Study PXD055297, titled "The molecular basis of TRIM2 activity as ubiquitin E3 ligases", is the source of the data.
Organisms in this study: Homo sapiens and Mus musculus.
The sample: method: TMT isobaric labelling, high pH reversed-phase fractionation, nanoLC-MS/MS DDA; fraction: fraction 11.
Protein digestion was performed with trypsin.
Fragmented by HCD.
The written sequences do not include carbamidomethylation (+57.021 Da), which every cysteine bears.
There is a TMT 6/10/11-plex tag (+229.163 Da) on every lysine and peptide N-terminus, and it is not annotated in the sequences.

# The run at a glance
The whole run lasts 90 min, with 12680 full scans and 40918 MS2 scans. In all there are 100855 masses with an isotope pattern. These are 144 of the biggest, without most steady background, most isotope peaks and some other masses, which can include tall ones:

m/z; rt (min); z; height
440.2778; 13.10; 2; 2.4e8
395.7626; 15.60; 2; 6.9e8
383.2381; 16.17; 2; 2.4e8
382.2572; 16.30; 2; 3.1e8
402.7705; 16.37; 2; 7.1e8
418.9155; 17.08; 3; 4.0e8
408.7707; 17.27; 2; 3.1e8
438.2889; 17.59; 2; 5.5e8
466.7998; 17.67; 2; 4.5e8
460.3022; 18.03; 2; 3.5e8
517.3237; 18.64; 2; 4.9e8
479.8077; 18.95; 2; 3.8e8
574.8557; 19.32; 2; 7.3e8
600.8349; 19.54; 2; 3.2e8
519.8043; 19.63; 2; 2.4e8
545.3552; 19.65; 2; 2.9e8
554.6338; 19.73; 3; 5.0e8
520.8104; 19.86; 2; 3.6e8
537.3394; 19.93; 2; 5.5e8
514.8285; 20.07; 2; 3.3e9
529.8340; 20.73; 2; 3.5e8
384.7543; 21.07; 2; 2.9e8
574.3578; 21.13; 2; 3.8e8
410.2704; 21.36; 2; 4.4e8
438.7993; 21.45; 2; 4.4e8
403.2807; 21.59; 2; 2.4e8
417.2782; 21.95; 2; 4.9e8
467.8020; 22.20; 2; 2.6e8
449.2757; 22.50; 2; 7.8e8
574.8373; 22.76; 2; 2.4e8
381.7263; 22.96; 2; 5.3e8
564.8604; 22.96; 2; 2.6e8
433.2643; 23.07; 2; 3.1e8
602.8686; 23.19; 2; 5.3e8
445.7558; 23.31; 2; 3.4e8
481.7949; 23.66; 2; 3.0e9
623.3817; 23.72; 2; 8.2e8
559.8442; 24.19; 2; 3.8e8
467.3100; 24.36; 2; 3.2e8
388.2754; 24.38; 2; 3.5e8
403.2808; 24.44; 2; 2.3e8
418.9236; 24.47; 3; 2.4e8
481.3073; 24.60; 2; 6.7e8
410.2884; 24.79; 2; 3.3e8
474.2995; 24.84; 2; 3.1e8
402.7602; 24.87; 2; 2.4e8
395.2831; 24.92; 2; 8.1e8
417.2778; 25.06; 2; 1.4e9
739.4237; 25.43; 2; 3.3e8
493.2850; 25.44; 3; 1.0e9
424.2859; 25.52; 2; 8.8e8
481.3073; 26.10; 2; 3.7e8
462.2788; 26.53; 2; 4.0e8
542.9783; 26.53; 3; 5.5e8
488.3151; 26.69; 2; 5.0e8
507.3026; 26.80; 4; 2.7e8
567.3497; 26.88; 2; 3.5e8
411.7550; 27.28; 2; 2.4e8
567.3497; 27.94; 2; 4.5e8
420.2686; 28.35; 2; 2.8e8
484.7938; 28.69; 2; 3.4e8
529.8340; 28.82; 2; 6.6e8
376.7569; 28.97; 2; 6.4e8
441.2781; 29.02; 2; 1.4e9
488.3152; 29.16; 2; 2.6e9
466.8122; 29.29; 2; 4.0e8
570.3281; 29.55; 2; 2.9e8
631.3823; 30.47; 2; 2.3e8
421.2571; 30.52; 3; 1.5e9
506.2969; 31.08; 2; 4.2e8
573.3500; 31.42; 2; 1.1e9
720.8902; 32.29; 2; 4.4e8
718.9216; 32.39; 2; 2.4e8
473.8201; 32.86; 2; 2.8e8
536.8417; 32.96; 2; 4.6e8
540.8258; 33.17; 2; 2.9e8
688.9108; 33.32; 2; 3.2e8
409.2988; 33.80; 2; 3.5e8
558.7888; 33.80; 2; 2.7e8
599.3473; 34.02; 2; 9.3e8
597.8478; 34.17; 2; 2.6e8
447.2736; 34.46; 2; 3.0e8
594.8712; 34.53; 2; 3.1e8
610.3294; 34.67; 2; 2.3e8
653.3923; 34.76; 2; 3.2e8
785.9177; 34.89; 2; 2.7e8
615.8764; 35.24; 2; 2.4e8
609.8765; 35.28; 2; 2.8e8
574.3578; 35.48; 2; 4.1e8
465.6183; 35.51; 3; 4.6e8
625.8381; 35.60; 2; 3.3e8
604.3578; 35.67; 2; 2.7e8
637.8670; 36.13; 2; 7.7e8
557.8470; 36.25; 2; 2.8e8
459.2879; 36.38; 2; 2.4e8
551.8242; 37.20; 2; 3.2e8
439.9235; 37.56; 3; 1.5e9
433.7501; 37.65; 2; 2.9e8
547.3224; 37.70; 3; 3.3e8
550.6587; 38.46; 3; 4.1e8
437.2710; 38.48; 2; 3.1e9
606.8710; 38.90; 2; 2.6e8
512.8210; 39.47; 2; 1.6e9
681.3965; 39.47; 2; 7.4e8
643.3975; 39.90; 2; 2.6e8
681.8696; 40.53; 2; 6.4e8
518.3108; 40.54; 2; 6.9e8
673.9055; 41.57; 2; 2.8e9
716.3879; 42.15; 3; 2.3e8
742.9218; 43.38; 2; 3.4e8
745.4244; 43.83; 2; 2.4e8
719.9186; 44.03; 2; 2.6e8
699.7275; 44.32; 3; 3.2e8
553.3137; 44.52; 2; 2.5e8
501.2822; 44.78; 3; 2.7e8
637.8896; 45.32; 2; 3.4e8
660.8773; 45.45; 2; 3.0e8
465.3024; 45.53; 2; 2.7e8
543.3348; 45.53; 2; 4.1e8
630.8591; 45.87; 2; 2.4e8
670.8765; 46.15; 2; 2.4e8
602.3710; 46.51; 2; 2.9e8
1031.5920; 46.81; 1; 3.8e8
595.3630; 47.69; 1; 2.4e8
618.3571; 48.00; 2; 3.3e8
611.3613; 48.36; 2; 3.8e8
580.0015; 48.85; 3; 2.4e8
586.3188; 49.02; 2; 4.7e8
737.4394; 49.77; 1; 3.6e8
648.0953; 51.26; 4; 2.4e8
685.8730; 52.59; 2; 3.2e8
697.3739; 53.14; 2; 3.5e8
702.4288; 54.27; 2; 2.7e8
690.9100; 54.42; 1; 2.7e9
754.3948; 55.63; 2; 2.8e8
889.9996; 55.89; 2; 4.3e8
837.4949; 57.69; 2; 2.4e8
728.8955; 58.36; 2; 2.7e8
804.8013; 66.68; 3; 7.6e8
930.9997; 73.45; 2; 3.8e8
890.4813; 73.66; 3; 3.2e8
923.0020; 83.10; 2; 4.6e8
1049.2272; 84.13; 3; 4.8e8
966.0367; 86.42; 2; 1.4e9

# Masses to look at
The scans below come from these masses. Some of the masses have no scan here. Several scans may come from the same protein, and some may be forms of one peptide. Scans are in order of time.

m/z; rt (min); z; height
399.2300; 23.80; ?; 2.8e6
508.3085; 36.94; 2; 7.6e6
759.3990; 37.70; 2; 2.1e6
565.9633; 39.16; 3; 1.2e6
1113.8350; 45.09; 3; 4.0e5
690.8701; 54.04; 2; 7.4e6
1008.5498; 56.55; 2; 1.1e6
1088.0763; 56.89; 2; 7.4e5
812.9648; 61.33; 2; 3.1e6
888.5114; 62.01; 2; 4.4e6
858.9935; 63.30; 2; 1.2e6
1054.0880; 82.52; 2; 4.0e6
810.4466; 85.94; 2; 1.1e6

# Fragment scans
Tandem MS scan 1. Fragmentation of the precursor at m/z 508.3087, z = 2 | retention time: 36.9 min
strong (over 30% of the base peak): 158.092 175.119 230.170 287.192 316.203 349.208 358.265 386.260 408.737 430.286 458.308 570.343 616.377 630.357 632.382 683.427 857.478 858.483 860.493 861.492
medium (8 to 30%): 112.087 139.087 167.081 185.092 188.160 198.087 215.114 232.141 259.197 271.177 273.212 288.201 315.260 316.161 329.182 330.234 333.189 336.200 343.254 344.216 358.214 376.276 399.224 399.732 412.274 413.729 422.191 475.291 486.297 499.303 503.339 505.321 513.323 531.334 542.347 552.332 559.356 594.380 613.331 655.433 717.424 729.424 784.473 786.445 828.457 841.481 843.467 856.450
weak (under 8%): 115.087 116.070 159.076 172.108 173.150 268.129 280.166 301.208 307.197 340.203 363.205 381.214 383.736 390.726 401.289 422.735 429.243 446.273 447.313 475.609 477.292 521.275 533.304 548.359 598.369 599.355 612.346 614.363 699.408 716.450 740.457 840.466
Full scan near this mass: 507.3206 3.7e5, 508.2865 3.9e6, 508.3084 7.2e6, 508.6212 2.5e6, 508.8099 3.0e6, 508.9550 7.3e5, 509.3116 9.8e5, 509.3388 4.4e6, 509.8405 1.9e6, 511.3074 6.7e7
Best hit: GVPSLTGR
How sure: 99%
Close rivals: -
Source protein: Protocadherin Fat 4 (Fat4, Q2PZL6)
Assigned peaks:
| m/z | ion |
|---|---|
| 175.12 | y1 |
| 232.14 | y2 |
| 333.19 | y3 |
| 446.27 | y4 |
| 533.30 | y5 |
| 630.36 | y6 |
| 729.42 | y7 |
| 287.19 | b1 |
| 386.26 | b2 |
| 570.34 | b4 |
| 683.43 | b5 |
| 784.47 | b6 |
| 158.09 | y1-NH3 |
| 215.11 | y2-NH3 |
| 316.16 | y3-NH3 |
| 429.24 | y4-NH3 |
| 612.35 | y6-H2O |
| 613.33 | y6-NH3 |
| 552.33 | b4-H2O |
| 259.20 | a1 |
| 358.27 | a2 |
| 542.35 | a4 |
| 655.43 | a5 |
| 499.30 | p-H2O++ |
| 399.22 | PSLT internal |
| 112.09 | R-NH3 immonium |
| 230.17 | tag ion |

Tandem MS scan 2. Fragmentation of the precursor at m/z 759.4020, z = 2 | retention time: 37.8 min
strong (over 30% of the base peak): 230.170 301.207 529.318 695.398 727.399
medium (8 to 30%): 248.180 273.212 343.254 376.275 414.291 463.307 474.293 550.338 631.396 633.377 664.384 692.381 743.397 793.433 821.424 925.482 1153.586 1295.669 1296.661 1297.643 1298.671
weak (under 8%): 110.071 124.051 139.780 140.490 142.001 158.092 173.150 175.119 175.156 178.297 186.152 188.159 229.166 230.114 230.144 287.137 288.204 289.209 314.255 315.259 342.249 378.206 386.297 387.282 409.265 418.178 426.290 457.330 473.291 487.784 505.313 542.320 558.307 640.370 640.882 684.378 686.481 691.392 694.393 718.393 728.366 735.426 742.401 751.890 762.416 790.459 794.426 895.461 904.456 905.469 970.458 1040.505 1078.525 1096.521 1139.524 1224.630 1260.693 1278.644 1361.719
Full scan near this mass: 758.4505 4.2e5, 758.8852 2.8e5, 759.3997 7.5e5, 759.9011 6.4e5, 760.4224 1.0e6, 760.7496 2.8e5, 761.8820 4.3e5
Best hit: ALDYEM(+15.99)SSK
How sure: 99%
Close rivals: -
Source protein: Protocadherin Fat 4 (Fat4, Q2PZL6)
Assigned peaks:
| m/z | ion |
|---|---|
| 376.28 | y1 |
| 463.31 | y2 |
| 550.34 | y3 |
| 301.21 | b1 |
| 414.29 | b2 |
| 529.32 | b3 |
| 692.38 | b4 |
| 821.42 | b5 |
| 633.38 | y4-CH4SO |
| 762.42 | y5-CH4SO |
| 925.48 | y6-CH4SO |
| 1040.51 | y7-CH4SO |
| 1153.59 | y8-CH4SO |
| 904.46 | b6-CH4SO |
| 1078.53 | b8-CH4SO |
| 273.21 | a1 |
| 386.30 | a2 |
| 664.38 | a4 |
| 793.43 | a5 |
| 727.40 | p-CH4SO++ |
| 230.17 | tag ion |

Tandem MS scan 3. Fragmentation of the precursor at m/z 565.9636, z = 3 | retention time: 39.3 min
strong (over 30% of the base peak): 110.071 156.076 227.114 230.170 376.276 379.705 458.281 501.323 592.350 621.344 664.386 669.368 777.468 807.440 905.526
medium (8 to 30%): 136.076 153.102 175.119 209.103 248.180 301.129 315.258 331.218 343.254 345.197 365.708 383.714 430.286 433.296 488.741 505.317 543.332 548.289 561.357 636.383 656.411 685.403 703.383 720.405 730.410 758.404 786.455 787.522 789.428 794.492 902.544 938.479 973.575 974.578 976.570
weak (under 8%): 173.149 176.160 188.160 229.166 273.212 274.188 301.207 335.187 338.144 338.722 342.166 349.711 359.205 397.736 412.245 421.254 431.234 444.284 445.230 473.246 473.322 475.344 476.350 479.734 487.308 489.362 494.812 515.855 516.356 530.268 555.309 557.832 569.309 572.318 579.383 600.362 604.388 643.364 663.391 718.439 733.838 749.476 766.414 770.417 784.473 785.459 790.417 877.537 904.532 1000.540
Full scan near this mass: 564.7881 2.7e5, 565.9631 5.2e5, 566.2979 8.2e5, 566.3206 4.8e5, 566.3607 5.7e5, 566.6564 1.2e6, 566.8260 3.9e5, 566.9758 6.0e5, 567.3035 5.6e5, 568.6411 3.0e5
Best hit: LDYHMSQSEK
How sure: 99%
Close rivals: -
Source protein: Protocadherin Fat 4 (Fat4, Q2PZL6)
Assigned peaks:
| m/z | ion |
|---|---|
| 376.28 | y1 |
| 505.32 | y2 |
| 592.35 | y3 |
| 720.41 | y4 |
| 807.44 | y5 |
| 938.48 | y6 |
| 343.25 | b1 |
| 458.28 | b2 |
| 621.34 | b3 |
| 758.40 | b4 |
| 379.71 | b4++ |
| 445.23 | b5++ |
| 488.74 | b6++ |
| 487.31 | y2-H2O |
| 703.38 | y4-NH3 |
| 789.43 | y5-H2O |
| 790.42 | y5-NH3 |
| 479.73 | b6-H2O++ |
| 315.26 | a1 |
| 430.29 | a2 |
| 730.41 | a4 |
| 110.07 | H immonium |
| 136.08 | Y immonium |
| 230.17 | tag ion |

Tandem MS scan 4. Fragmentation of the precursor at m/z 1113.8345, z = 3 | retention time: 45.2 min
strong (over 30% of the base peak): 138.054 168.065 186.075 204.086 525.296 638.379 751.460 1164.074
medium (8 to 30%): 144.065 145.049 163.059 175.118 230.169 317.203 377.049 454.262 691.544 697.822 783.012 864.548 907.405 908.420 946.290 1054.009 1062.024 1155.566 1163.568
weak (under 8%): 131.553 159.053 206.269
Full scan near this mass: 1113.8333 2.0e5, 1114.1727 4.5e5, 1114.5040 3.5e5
Best hit: SHALLLYNYDN(+1216.42)QTGER
How sure: 90%
Close rivals: -
Source protein: Protocadherin Fat 4 (Fat4, Q2PZL6)
Assigned peaks:
| m/z | ion |
|---|---|
| 175.12 | y1 |
| 317.20 | b1 |
| 454.26 | b2 |
| 525.30 | b3 |
| 638.38 | b4 |
| 751.46 | b5 |
| 864.55 | b6 |
| 138.05 | HexNAc fragment oxonium |
| 144.07 | HexNAc fragment oxonium |
| 168.07 | HexNAc-2H2O oxonium |
| 186.08 | HexNAc-H2O oxonium |
| 204.09 | HexNAc oxonium |
| 1062.02 | Y0++ |
| 1163.57 | Y1++ |
| 230.17 | tag ion |

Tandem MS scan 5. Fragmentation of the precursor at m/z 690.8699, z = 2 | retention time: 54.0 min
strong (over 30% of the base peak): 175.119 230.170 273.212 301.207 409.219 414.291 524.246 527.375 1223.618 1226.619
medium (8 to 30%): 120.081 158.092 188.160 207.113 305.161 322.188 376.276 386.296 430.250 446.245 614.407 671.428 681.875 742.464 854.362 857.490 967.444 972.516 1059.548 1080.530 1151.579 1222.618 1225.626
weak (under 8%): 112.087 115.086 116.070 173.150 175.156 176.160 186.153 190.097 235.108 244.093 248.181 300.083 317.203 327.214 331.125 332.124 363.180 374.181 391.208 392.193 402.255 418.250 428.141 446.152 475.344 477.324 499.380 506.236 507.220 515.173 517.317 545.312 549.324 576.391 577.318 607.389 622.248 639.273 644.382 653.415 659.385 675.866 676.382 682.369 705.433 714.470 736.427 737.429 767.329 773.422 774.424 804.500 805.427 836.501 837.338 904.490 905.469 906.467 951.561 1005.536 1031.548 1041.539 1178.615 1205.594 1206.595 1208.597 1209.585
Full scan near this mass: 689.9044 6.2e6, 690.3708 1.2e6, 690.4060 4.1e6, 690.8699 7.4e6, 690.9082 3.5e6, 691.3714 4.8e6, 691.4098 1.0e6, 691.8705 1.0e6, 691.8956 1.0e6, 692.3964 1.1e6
Best hit: ALISGADDSFR
How sure: 99%
Close rivals: -
Source protein: Protocadherin Fat 4 (Fat4, Q2PZL6)
Assigned peaks:
| m/z | ion |
|---|---|
| 175.12 | y1 |
| 322.19 | y2 |
| 409.22 | y3 |
| 524.25 | y4 |
| 639.27 | y5 |
| 767.33 | y7 |
| 854.36 | y8 |
| 967.44 | y9 |
| 1080.53 | y10 |
| 301.21 | b1 |
| 414.29 | b2 |
| 527.38 | b3 |
| 614.41 | b4 |
| 671.43 | b5 |
| 742.46 | b6 |
| 857.49 | b7 |
| 972.52 | b8 |
| 1059.55 | b9 |
| 158.09 | y1-NH3 |
| 305.16 | y2-NH3 |
| 391.21 | y3-H2O |
| 392.19 | y3-NH3 |
| 506.24 | y4-H2O |
| 507.22 | y4-NH3 |
| 622.25 | y5-NH3 |
| 837.34 | y8-NH3 |
| 653.42 | b5-H2O |
| 1041.54 | b9-H2O |
| 273.21 | a1 |
| 386.30 | a2 |
| 499.38 | a3 |
| 714.47 | a6 |
| 207.11 | SF-CO internal |
| 235.11 | SF internal |
| 244.09 | GAD internal |
| 331.13 | SGAD internal |
| 112.09 | R-NH3 immonium |
| 120.08 | F immonium |
| 230.17 | tag ion |

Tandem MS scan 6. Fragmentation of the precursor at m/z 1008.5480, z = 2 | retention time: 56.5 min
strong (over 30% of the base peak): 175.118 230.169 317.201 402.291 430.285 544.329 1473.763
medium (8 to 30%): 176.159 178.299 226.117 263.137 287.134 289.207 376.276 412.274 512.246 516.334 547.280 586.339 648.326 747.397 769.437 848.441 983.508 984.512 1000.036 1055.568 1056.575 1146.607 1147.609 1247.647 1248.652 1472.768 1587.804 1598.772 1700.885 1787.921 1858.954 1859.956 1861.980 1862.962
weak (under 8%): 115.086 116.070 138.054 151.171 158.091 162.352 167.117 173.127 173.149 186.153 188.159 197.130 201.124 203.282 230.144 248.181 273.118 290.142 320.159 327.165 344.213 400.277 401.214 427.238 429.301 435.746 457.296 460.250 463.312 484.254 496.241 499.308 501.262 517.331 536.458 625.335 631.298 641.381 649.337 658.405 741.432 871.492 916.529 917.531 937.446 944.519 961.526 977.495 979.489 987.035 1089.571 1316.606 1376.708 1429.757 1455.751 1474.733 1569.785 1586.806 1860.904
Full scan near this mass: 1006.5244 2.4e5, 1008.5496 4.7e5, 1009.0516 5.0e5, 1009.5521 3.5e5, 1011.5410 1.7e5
Best hit: SINPQTGQITVTSGLDR
How sure: 99%
Close rivals: -
Source protein: Protocadherin Fat 4 (Fat4, Q2PZL6)
Assigned peaks:
| m/z | ion |
|---|---|
| 175.12 | y1 |
| 290.14 | y2 |
| 460.25 | y4 |
| 547.28 | y5 |
| 648.33 | y6 |
| 747.40 | y7 |
| 848.44 | y8 |
| 961.53 | y9 |
| 1089.57 | y10 |
| 1146.61 | y11 |
| 1247.65 | y12 |
| 1472.77 | y14 |
| 1586.81 | y15 |
| 317.20 | b1 |
| 430.29 | b2 |
| 544.33 | b3 |
| 641.38 | b4 |
| 769.44 | b5 |
| 1055.57 | b8 |
| 158.09 | y1-NH3 |
| 273.12 | y2-NH3 |
| 631.30 | y6-NH3 |
| 1455.75 | y14-NH3 |
| 1569.79 | y15-NH3 |
| 412.27 | b2-H2O |
| 289.21 | a1 |
| 402.29 | a2 |
| 516.33 | a3 |
| 1000.04 | p-NH3++ |
| 173.13 | TV-CO internal |
| 201.12 | TV internal |
| 226.12 | PQ internal |
| 287.13 | QTG internal |
| 327.17 | PQT internal |
| 512.25 | PQTGQ internal |
| 230.17 | tag ion |
| 1056.58 | b8 isotope |

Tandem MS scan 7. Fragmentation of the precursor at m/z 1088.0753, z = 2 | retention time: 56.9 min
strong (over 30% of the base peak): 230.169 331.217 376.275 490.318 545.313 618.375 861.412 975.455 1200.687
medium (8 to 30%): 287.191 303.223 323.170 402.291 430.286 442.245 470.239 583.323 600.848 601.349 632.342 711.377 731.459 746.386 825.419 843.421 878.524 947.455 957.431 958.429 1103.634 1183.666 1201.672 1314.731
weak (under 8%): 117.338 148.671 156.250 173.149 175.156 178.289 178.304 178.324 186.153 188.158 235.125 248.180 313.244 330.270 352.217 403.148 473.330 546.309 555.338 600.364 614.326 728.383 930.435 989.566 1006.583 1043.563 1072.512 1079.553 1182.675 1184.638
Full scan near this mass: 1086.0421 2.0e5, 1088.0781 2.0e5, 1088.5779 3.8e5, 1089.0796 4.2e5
Best hit: TVDSNDNPPQFLQNK
How sure: 99%
Close rivals: -
Source protein: Protocadherin Fat 4 (Fat4, Q2PZL6)
Assigned peaks:
| m/z | ion |
|---|---|
| 376.28 | y1 |
| 490.32 | y2 |
| 618.38 | y3 |
| 731.46 | y4 |
| 878.52 | y5 |
| 1006.58 | y6 |
| 1103.63 | y7 |
| 1200.69 | y8 |
| 600.85 | y8++ |
| 1314.73 | y9 |
| 331.22 | b1 |
| 430.29 | b2 |
| 545.31 | b3 |
| 632.34 | b4 |
| 746.39 | b5 |
| 861.41 | b6 |
| 975.46 | b7 |
| 1072.51 | b8 |
| 600.36 | y3-H2O |
| 601.35 | y3-NH3 |
| 989.57 | y6-NH3 |
| 1183.67 | y8-NH3 |
| 614.33 | b4-H2O |
| 728.38 | b5-H2O |
| 958.43 | b7-NH3 |
| 303.22 | a1 |
| 402.29 | a2 |
| 947.46 | a7 |
| 1079.55 | p-NH3++ |
| 323.17 | PPQ internal |
| 470.24 | PPQF internal |
| 583.32 | PPQFL internal |
| 711.38 | PPQFLQ internal |
| 230.17 | tag ion |

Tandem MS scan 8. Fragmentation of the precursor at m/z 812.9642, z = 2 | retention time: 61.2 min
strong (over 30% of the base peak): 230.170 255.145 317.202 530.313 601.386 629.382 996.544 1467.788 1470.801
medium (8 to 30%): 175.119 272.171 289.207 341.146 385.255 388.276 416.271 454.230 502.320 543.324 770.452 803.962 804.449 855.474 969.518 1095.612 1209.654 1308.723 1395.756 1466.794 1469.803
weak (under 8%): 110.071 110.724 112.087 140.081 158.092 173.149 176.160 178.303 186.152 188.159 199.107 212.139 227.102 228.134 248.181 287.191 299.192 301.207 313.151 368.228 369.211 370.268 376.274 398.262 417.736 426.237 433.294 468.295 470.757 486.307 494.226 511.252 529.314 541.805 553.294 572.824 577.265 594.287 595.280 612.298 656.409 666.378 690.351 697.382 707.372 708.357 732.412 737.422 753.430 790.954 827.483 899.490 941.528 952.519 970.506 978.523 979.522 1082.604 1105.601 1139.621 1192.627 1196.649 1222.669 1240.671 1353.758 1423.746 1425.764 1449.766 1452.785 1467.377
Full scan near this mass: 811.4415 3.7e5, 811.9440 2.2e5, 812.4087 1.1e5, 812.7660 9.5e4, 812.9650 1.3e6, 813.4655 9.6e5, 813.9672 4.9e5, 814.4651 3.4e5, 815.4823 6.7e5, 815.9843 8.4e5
Best hit: SVNVPENLGTLPR
How sure: 99%
Close rivals: -
Source protein: Protocadherin Fat 4 (Fat4, Q2PZL6)
Assigned peaks:
| m/z | ion |
|---|---|
| 175.12 | y1 |
| 272.17 | y2 |
| 385.26 | y3 |
| 486.31 | y4 |
| 543.32 | y5 |
| 656.41 | y6 |
| 770.45 | y7 |
| 899.49 | y8 |
| 996.54 | y9 |
| 1095.61 | y10 |
| 1209.65 | y11 |
| 1308.72 | y12 |
| 317.20 | b1 |
| 416.27 | b2 |
| 530.31 | b3 |
| 629.38 | b4 |
| 855.47 | b6 |
| 969.52 | b7 |
| 1082.60 | b8 |
| 1139.62 | b9 |
| 1240.67 | b10 |
| 1353.76 | b11 |
| 158.09 | y1-NH3 |
| 255.15 | y2-NH3 |
| 368.23 | y3-NH3 |
| 468.30 | y4-H2O |
| 753.43 | y7-NH3 |
| 979.52 | y9-NH3 |
| 1192.63 | y11-NH3 |
| 398.26 | b2-H2O |
| 1222.67 | b10-H2O |
| 289.21 | a1 |
| 388.28 | a2 |
| 502.32 | a3 |
| 601.39 | a4 |
| 827.48 | a6 |
| 941.53 | a7 |
| 803.96 | p-H2O++ |
| 804.45 | p-NH3++ |
| 199.11 | PE-CO internal |
| 227.10 | PE internal |
| 228.13 | NL internal |
| 341.15 | PEN internal |
| 369.21 | GTLP internal |
| 454.23 | PENL internal |
| 511.25 | PENLG internal |
| 612.30 | PENLGT internal |
| 112.09 | R-NH3 immonium |
| 230.17 | tag ion |

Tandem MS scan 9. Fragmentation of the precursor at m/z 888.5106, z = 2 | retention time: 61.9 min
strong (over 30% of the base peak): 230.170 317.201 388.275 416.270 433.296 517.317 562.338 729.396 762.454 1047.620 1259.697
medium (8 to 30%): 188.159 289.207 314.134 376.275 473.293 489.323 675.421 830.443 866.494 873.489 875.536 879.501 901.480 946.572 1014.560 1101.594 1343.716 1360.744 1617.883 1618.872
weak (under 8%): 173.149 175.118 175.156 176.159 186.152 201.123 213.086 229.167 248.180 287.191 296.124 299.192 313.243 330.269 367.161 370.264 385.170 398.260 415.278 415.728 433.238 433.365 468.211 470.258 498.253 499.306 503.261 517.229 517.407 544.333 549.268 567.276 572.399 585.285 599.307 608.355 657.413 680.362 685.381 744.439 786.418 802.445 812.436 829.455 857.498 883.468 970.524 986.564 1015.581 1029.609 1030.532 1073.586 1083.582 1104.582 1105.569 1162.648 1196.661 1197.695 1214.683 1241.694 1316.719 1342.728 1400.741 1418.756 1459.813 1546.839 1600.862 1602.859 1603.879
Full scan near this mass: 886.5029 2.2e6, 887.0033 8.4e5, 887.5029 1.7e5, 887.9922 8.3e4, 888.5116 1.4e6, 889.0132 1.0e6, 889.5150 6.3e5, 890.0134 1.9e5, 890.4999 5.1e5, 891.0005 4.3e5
Best hit: SVTPDTALSLEGK
How sure: 99%
Close rivals: -
Source protein: Protocadherin Fat 4 (Fat4, Q2PZL6)
Assigned peaks:
| m/z | ion |
|---|---|
| 376.28 | y1 |
| 433.30 | y2 |
| 562.34 | y3 |
| 675.42 | y4 |
| 762.45 | y5 |
| 875.54 | y6 |
| 946.57 | y7 |
| 1047.62 | y8 |
| 1162.65 | y9 |
| 1259.70 | y10 |
| 1360.74 | y11 |
| 1459.81 | y12 |
| 317.20 | b1 |
| 416.27 | b2 |
| 517.32 | b3 |
| 729.40 | b5 |
| 830.44 | b6 |
| 901.48 | b7 |
| 1014.56 | b8 |
| 1101.59 | b9 |
| 1214.68 | b10 |
| 1343.72 | b11 |
| 1400.74 | b12 |
| 657.41 | y4-H2O |
| 744.44 | y5-H2O |
| 1029.61 | y8-H2O |
| 1241.69 | y10-H2O |
| 1342.73 | y11-H2O |
| 398.26 | b2-H2O |
| 499.31 | b3-H2O |
| 812.44 | b6-H2O |
| 883.47 | b7-H2O |
| 1083.58 | b9-H2O |
| 1196.66 | b10-H2O |
| 289.21 | a1 |
| 388.28 | a2 |
| 489.32 | a3 |
| 802.45 | a6 |
| 873.49 | a7 |
| 986.56 | a8 |
| 879.50 | p-H2O++ |
| 201.12 | VT internal |
| 213.09 | PD internal |
| 296.12 | TPD-H2O internal |
| 314.13 | TPD internal |
| 385.17 | PDTA internal |
| 498.25 | PDTAL internal |
| 585.29 | PDTALS internal |
| 230.17 | tag ion |

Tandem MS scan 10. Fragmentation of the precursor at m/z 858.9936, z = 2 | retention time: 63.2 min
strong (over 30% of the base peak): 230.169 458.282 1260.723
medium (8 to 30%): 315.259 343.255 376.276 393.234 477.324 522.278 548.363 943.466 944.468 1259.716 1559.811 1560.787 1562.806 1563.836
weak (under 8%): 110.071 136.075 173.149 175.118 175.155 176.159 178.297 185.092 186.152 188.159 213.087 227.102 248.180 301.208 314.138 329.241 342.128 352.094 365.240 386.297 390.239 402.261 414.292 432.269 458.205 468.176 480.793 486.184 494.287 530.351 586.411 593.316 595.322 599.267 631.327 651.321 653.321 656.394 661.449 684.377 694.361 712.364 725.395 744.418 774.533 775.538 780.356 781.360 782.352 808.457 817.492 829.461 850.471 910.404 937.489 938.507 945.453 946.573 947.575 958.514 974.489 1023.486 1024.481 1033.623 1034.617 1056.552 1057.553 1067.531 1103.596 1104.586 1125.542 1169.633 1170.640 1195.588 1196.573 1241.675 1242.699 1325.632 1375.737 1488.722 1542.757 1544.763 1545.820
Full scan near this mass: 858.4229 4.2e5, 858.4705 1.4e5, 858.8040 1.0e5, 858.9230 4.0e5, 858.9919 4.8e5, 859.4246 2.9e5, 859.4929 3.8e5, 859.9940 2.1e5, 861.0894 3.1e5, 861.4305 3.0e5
Best hit: IDPESGDLIATK
How sure: 99%
Close rivals: -
Source protein: Protocadherin Fat 4 (Fat4, Q2PZL6)
Assigned peaks:
| m/z | ion |
|---|---|
| 376.28 | y1 |
| 477.32 | y2 |
| 548.36 | y3 |
| 661.45 | y4 |
| 774.53 | y5 |
| 946.57 | y7 |
| 1033.62 | y8 |
| 1259.72 | y10 |
| 343.26 | b1 |
| 458.28 | b2 |
| 684.38 | b4 |
| 943.47 | b7 |
| 1056.55 | b8 |
| 1169.63 | b9 |
| 530.35 | y3-H2O |
| 1241.68 | y10-H2O |
| 1242.70 | y10-NH3 |
| 315.26 | a1 |
| 850.47 | p-NH3++ |
| 314.14 | PES internal |
| 342.13 | DPE internal |
| 486.18 | PESGD internal |
| 599.27 | PESGDL internal |
| 230.17 | tag ion |
| 775.54 | y5 isotope |
| 944.47 | b7 isotope |

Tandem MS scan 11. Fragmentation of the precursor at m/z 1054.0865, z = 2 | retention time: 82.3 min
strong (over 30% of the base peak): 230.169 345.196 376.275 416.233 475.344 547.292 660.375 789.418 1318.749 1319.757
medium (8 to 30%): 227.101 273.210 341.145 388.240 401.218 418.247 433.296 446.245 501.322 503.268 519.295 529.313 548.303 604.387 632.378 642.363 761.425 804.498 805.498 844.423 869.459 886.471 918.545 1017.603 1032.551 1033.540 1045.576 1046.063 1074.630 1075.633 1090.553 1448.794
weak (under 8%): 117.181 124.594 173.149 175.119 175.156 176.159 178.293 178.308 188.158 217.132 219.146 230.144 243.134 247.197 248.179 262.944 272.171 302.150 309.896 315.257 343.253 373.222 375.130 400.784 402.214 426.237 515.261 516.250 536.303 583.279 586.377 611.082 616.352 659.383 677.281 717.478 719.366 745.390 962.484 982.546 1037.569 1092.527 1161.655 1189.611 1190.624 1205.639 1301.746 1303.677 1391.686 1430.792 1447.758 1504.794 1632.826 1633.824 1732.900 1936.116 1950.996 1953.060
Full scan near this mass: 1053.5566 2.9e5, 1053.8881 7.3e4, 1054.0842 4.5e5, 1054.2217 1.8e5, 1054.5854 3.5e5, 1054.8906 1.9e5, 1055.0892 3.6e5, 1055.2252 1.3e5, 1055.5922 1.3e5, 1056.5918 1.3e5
Best hit: DTTLEPFGVNSLEVK
How sure: 99%
Close rivals: -
Source protein: Protocadherin Fat 4 (Fat4, Q2PZL6)
Assigned peaks:
| m/z | ion |
|---|---|
| 376.28 | y1 |
| 475.34 | y2 |
| 604.39 | y3 |
| 717.48 | y4 |
| 804.50 | y5 |
| 918.55 | y6 |
| 1017.60 | y7 |
| 1074.63 | y8 |
| 1318.75 | y10 |
| 345.20 | b1 |
| 446.25 | b2 |
| 547.29 | b3 |
| 660.38 | b4 |
| 789.42 | b5 |
| 886.47 | b6 |
| 1033.54 | b7 |
| 1090.55 | b8 |
| 1303.68 | b10 |
| 1632.83 | b13 |
| 586.38 | y3-H2O |
| 529.31 | y8-NH3++ |
| 642.36 | b4-H2O |
| 418.25 | a2 |
| 519.30 | a3 |
| 632.38 | a4 |
| 761.43 | a5 |
| 1045.58 | p-NH3++ |
| 227.10 | EP internal |
| 243.13 | LE internal |
| 302.15 | PFG internal |
| 401.22 | PFGV internal |
| 515.26 | PFGVN internal |
| 230.17 | tag ion |
| 805.50 | y5 isotope |
| 1075.63 | y8 isotope |
| 1633.82 | b13 isotope |

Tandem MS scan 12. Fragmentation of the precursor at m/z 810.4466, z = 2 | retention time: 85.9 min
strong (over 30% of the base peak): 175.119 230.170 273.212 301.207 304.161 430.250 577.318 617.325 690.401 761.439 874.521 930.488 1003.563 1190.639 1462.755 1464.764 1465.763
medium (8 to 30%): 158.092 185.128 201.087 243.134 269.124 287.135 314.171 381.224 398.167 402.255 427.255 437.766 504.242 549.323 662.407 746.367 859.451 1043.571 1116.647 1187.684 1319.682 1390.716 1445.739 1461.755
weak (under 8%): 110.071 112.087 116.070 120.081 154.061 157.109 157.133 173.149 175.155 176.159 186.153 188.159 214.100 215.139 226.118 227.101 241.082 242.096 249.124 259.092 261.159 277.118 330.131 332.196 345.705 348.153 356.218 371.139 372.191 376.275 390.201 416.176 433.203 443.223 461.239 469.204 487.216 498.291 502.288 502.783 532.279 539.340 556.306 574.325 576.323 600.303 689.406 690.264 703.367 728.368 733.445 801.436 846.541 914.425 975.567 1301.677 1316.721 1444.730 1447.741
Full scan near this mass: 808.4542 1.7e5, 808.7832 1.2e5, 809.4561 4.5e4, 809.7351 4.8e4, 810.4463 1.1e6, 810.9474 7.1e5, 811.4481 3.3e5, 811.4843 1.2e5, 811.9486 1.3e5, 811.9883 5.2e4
Best hit: AEFLALEIAEER
How sure: 99%
Close rivals: -
Source protein: Protocadherin Fat 4 (Fat4, Q2PZL6)
Assigned peaks:
| m/z | ion |
|---|---|
| 175.12 | y1 |
| 304.16 | y2 |
| 433.20 | y3 |
| 504.24 | y4 |
| 617.33 | y5 |
| 746.37 | y6 |
| 859.45 | y7 |
| 930.49 | y8 |
| 1043.57 | y9 |
| 1190.64 | y10 |
| 1319.68 | y11 |
| 301.21 | b1 |
| 430.25 | b2 |
| 577.32 | b3 |
| 690.40 | b4 |
| 761.44 | b5 |
| 874.52 | b6 |
| 1003.56 | b7 |
| 1116.65 | b8 |
| 1187.68 | b9 |
| 1316.72 | b10 |
| 157.11 | y1-H2O |
| 158.09 | y1-NH3 |
| 287.14 | y2-NH3 |
| 416.18 | y3-NH3 |
| 487.22 | y4-NH3 |
| 600.30 | y5-NH3 |
| 1301.68 | y11-H2O |
| 273.21 | a1 |
| 402.26 | a2 |
| 549.32 | a3 |
| 662.41 | a4 |
| 733.45 | a5 |
| 975.57 | a7 |
| 801.44 | p-H2O++ |
| 157.13 | LA-CO internal |
| 185.13 | LA internal |
| 201.09 | AE internal |
| 215.14 | LE-CO internal |
| 241.08 | EE-H2O internal |
| 243.13 | LE internal |
| 249.12 | EF-CO internal |
| 259.09 | EE internal |
| 261.16 | FL internal |
| 277.12 | EF internal |
| 314.17 | ALE internal |
| 330.13 | AEE internal |
| 332.20 | FLA internal |
| 356.22 | LEI internal |
| 372.19 | EFL-H2O internal |
| 390.20 | EFL internal |
| 427.26 | LALE internal |
| 461.24 | EFLA internal |
| 112.09 | R-NH3 immonium |
| 120.08 | F immonium |
| 230.17 | tag ion |

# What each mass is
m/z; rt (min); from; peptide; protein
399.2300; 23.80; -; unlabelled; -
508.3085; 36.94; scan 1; GVPSLTGR; Fat4
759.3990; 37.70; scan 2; ALDYEM(+15.99)SSK; Fat4
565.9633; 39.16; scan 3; LDYHMSQSEK; Fat4
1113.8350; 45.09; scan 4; SHALLLYNYDN(+1216.42)QTGER; Fat4
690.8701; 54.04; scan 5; ALISGADDSFR; Fat4
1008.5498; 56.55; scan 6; SINPQTGQITVTSGLDR; Fat4
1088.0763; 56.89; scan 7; TVDSNDNPPQFLQNK; Fat4
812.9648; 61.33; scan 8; SVNVPENLGTLPR; Fat4
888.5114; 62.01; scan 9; SVTPDTALSLEGK; Fat4
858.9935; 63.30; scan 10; IDPESGDLIATK; Fat4
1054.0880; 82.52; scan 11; DTTLEPFGVNSLEVK; Fat4
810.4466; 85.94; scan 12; AEFLALEIAEER; Fat4

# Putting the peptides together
- Scans 1, 2, 3, 4, 5, 6, 7, 8, 9, 10, 11 and 12: 12 peptides of Protocadherin Fat 4 (Fat4, Q2PZL6). These scans cover residues 329-336, 1778-1800, 2265-2277, 2975-2989, 3153-3161, 3456-3472, 4009-4036, 4202-4214, 4217-4226 and 4237-4251 of its 4981 residues.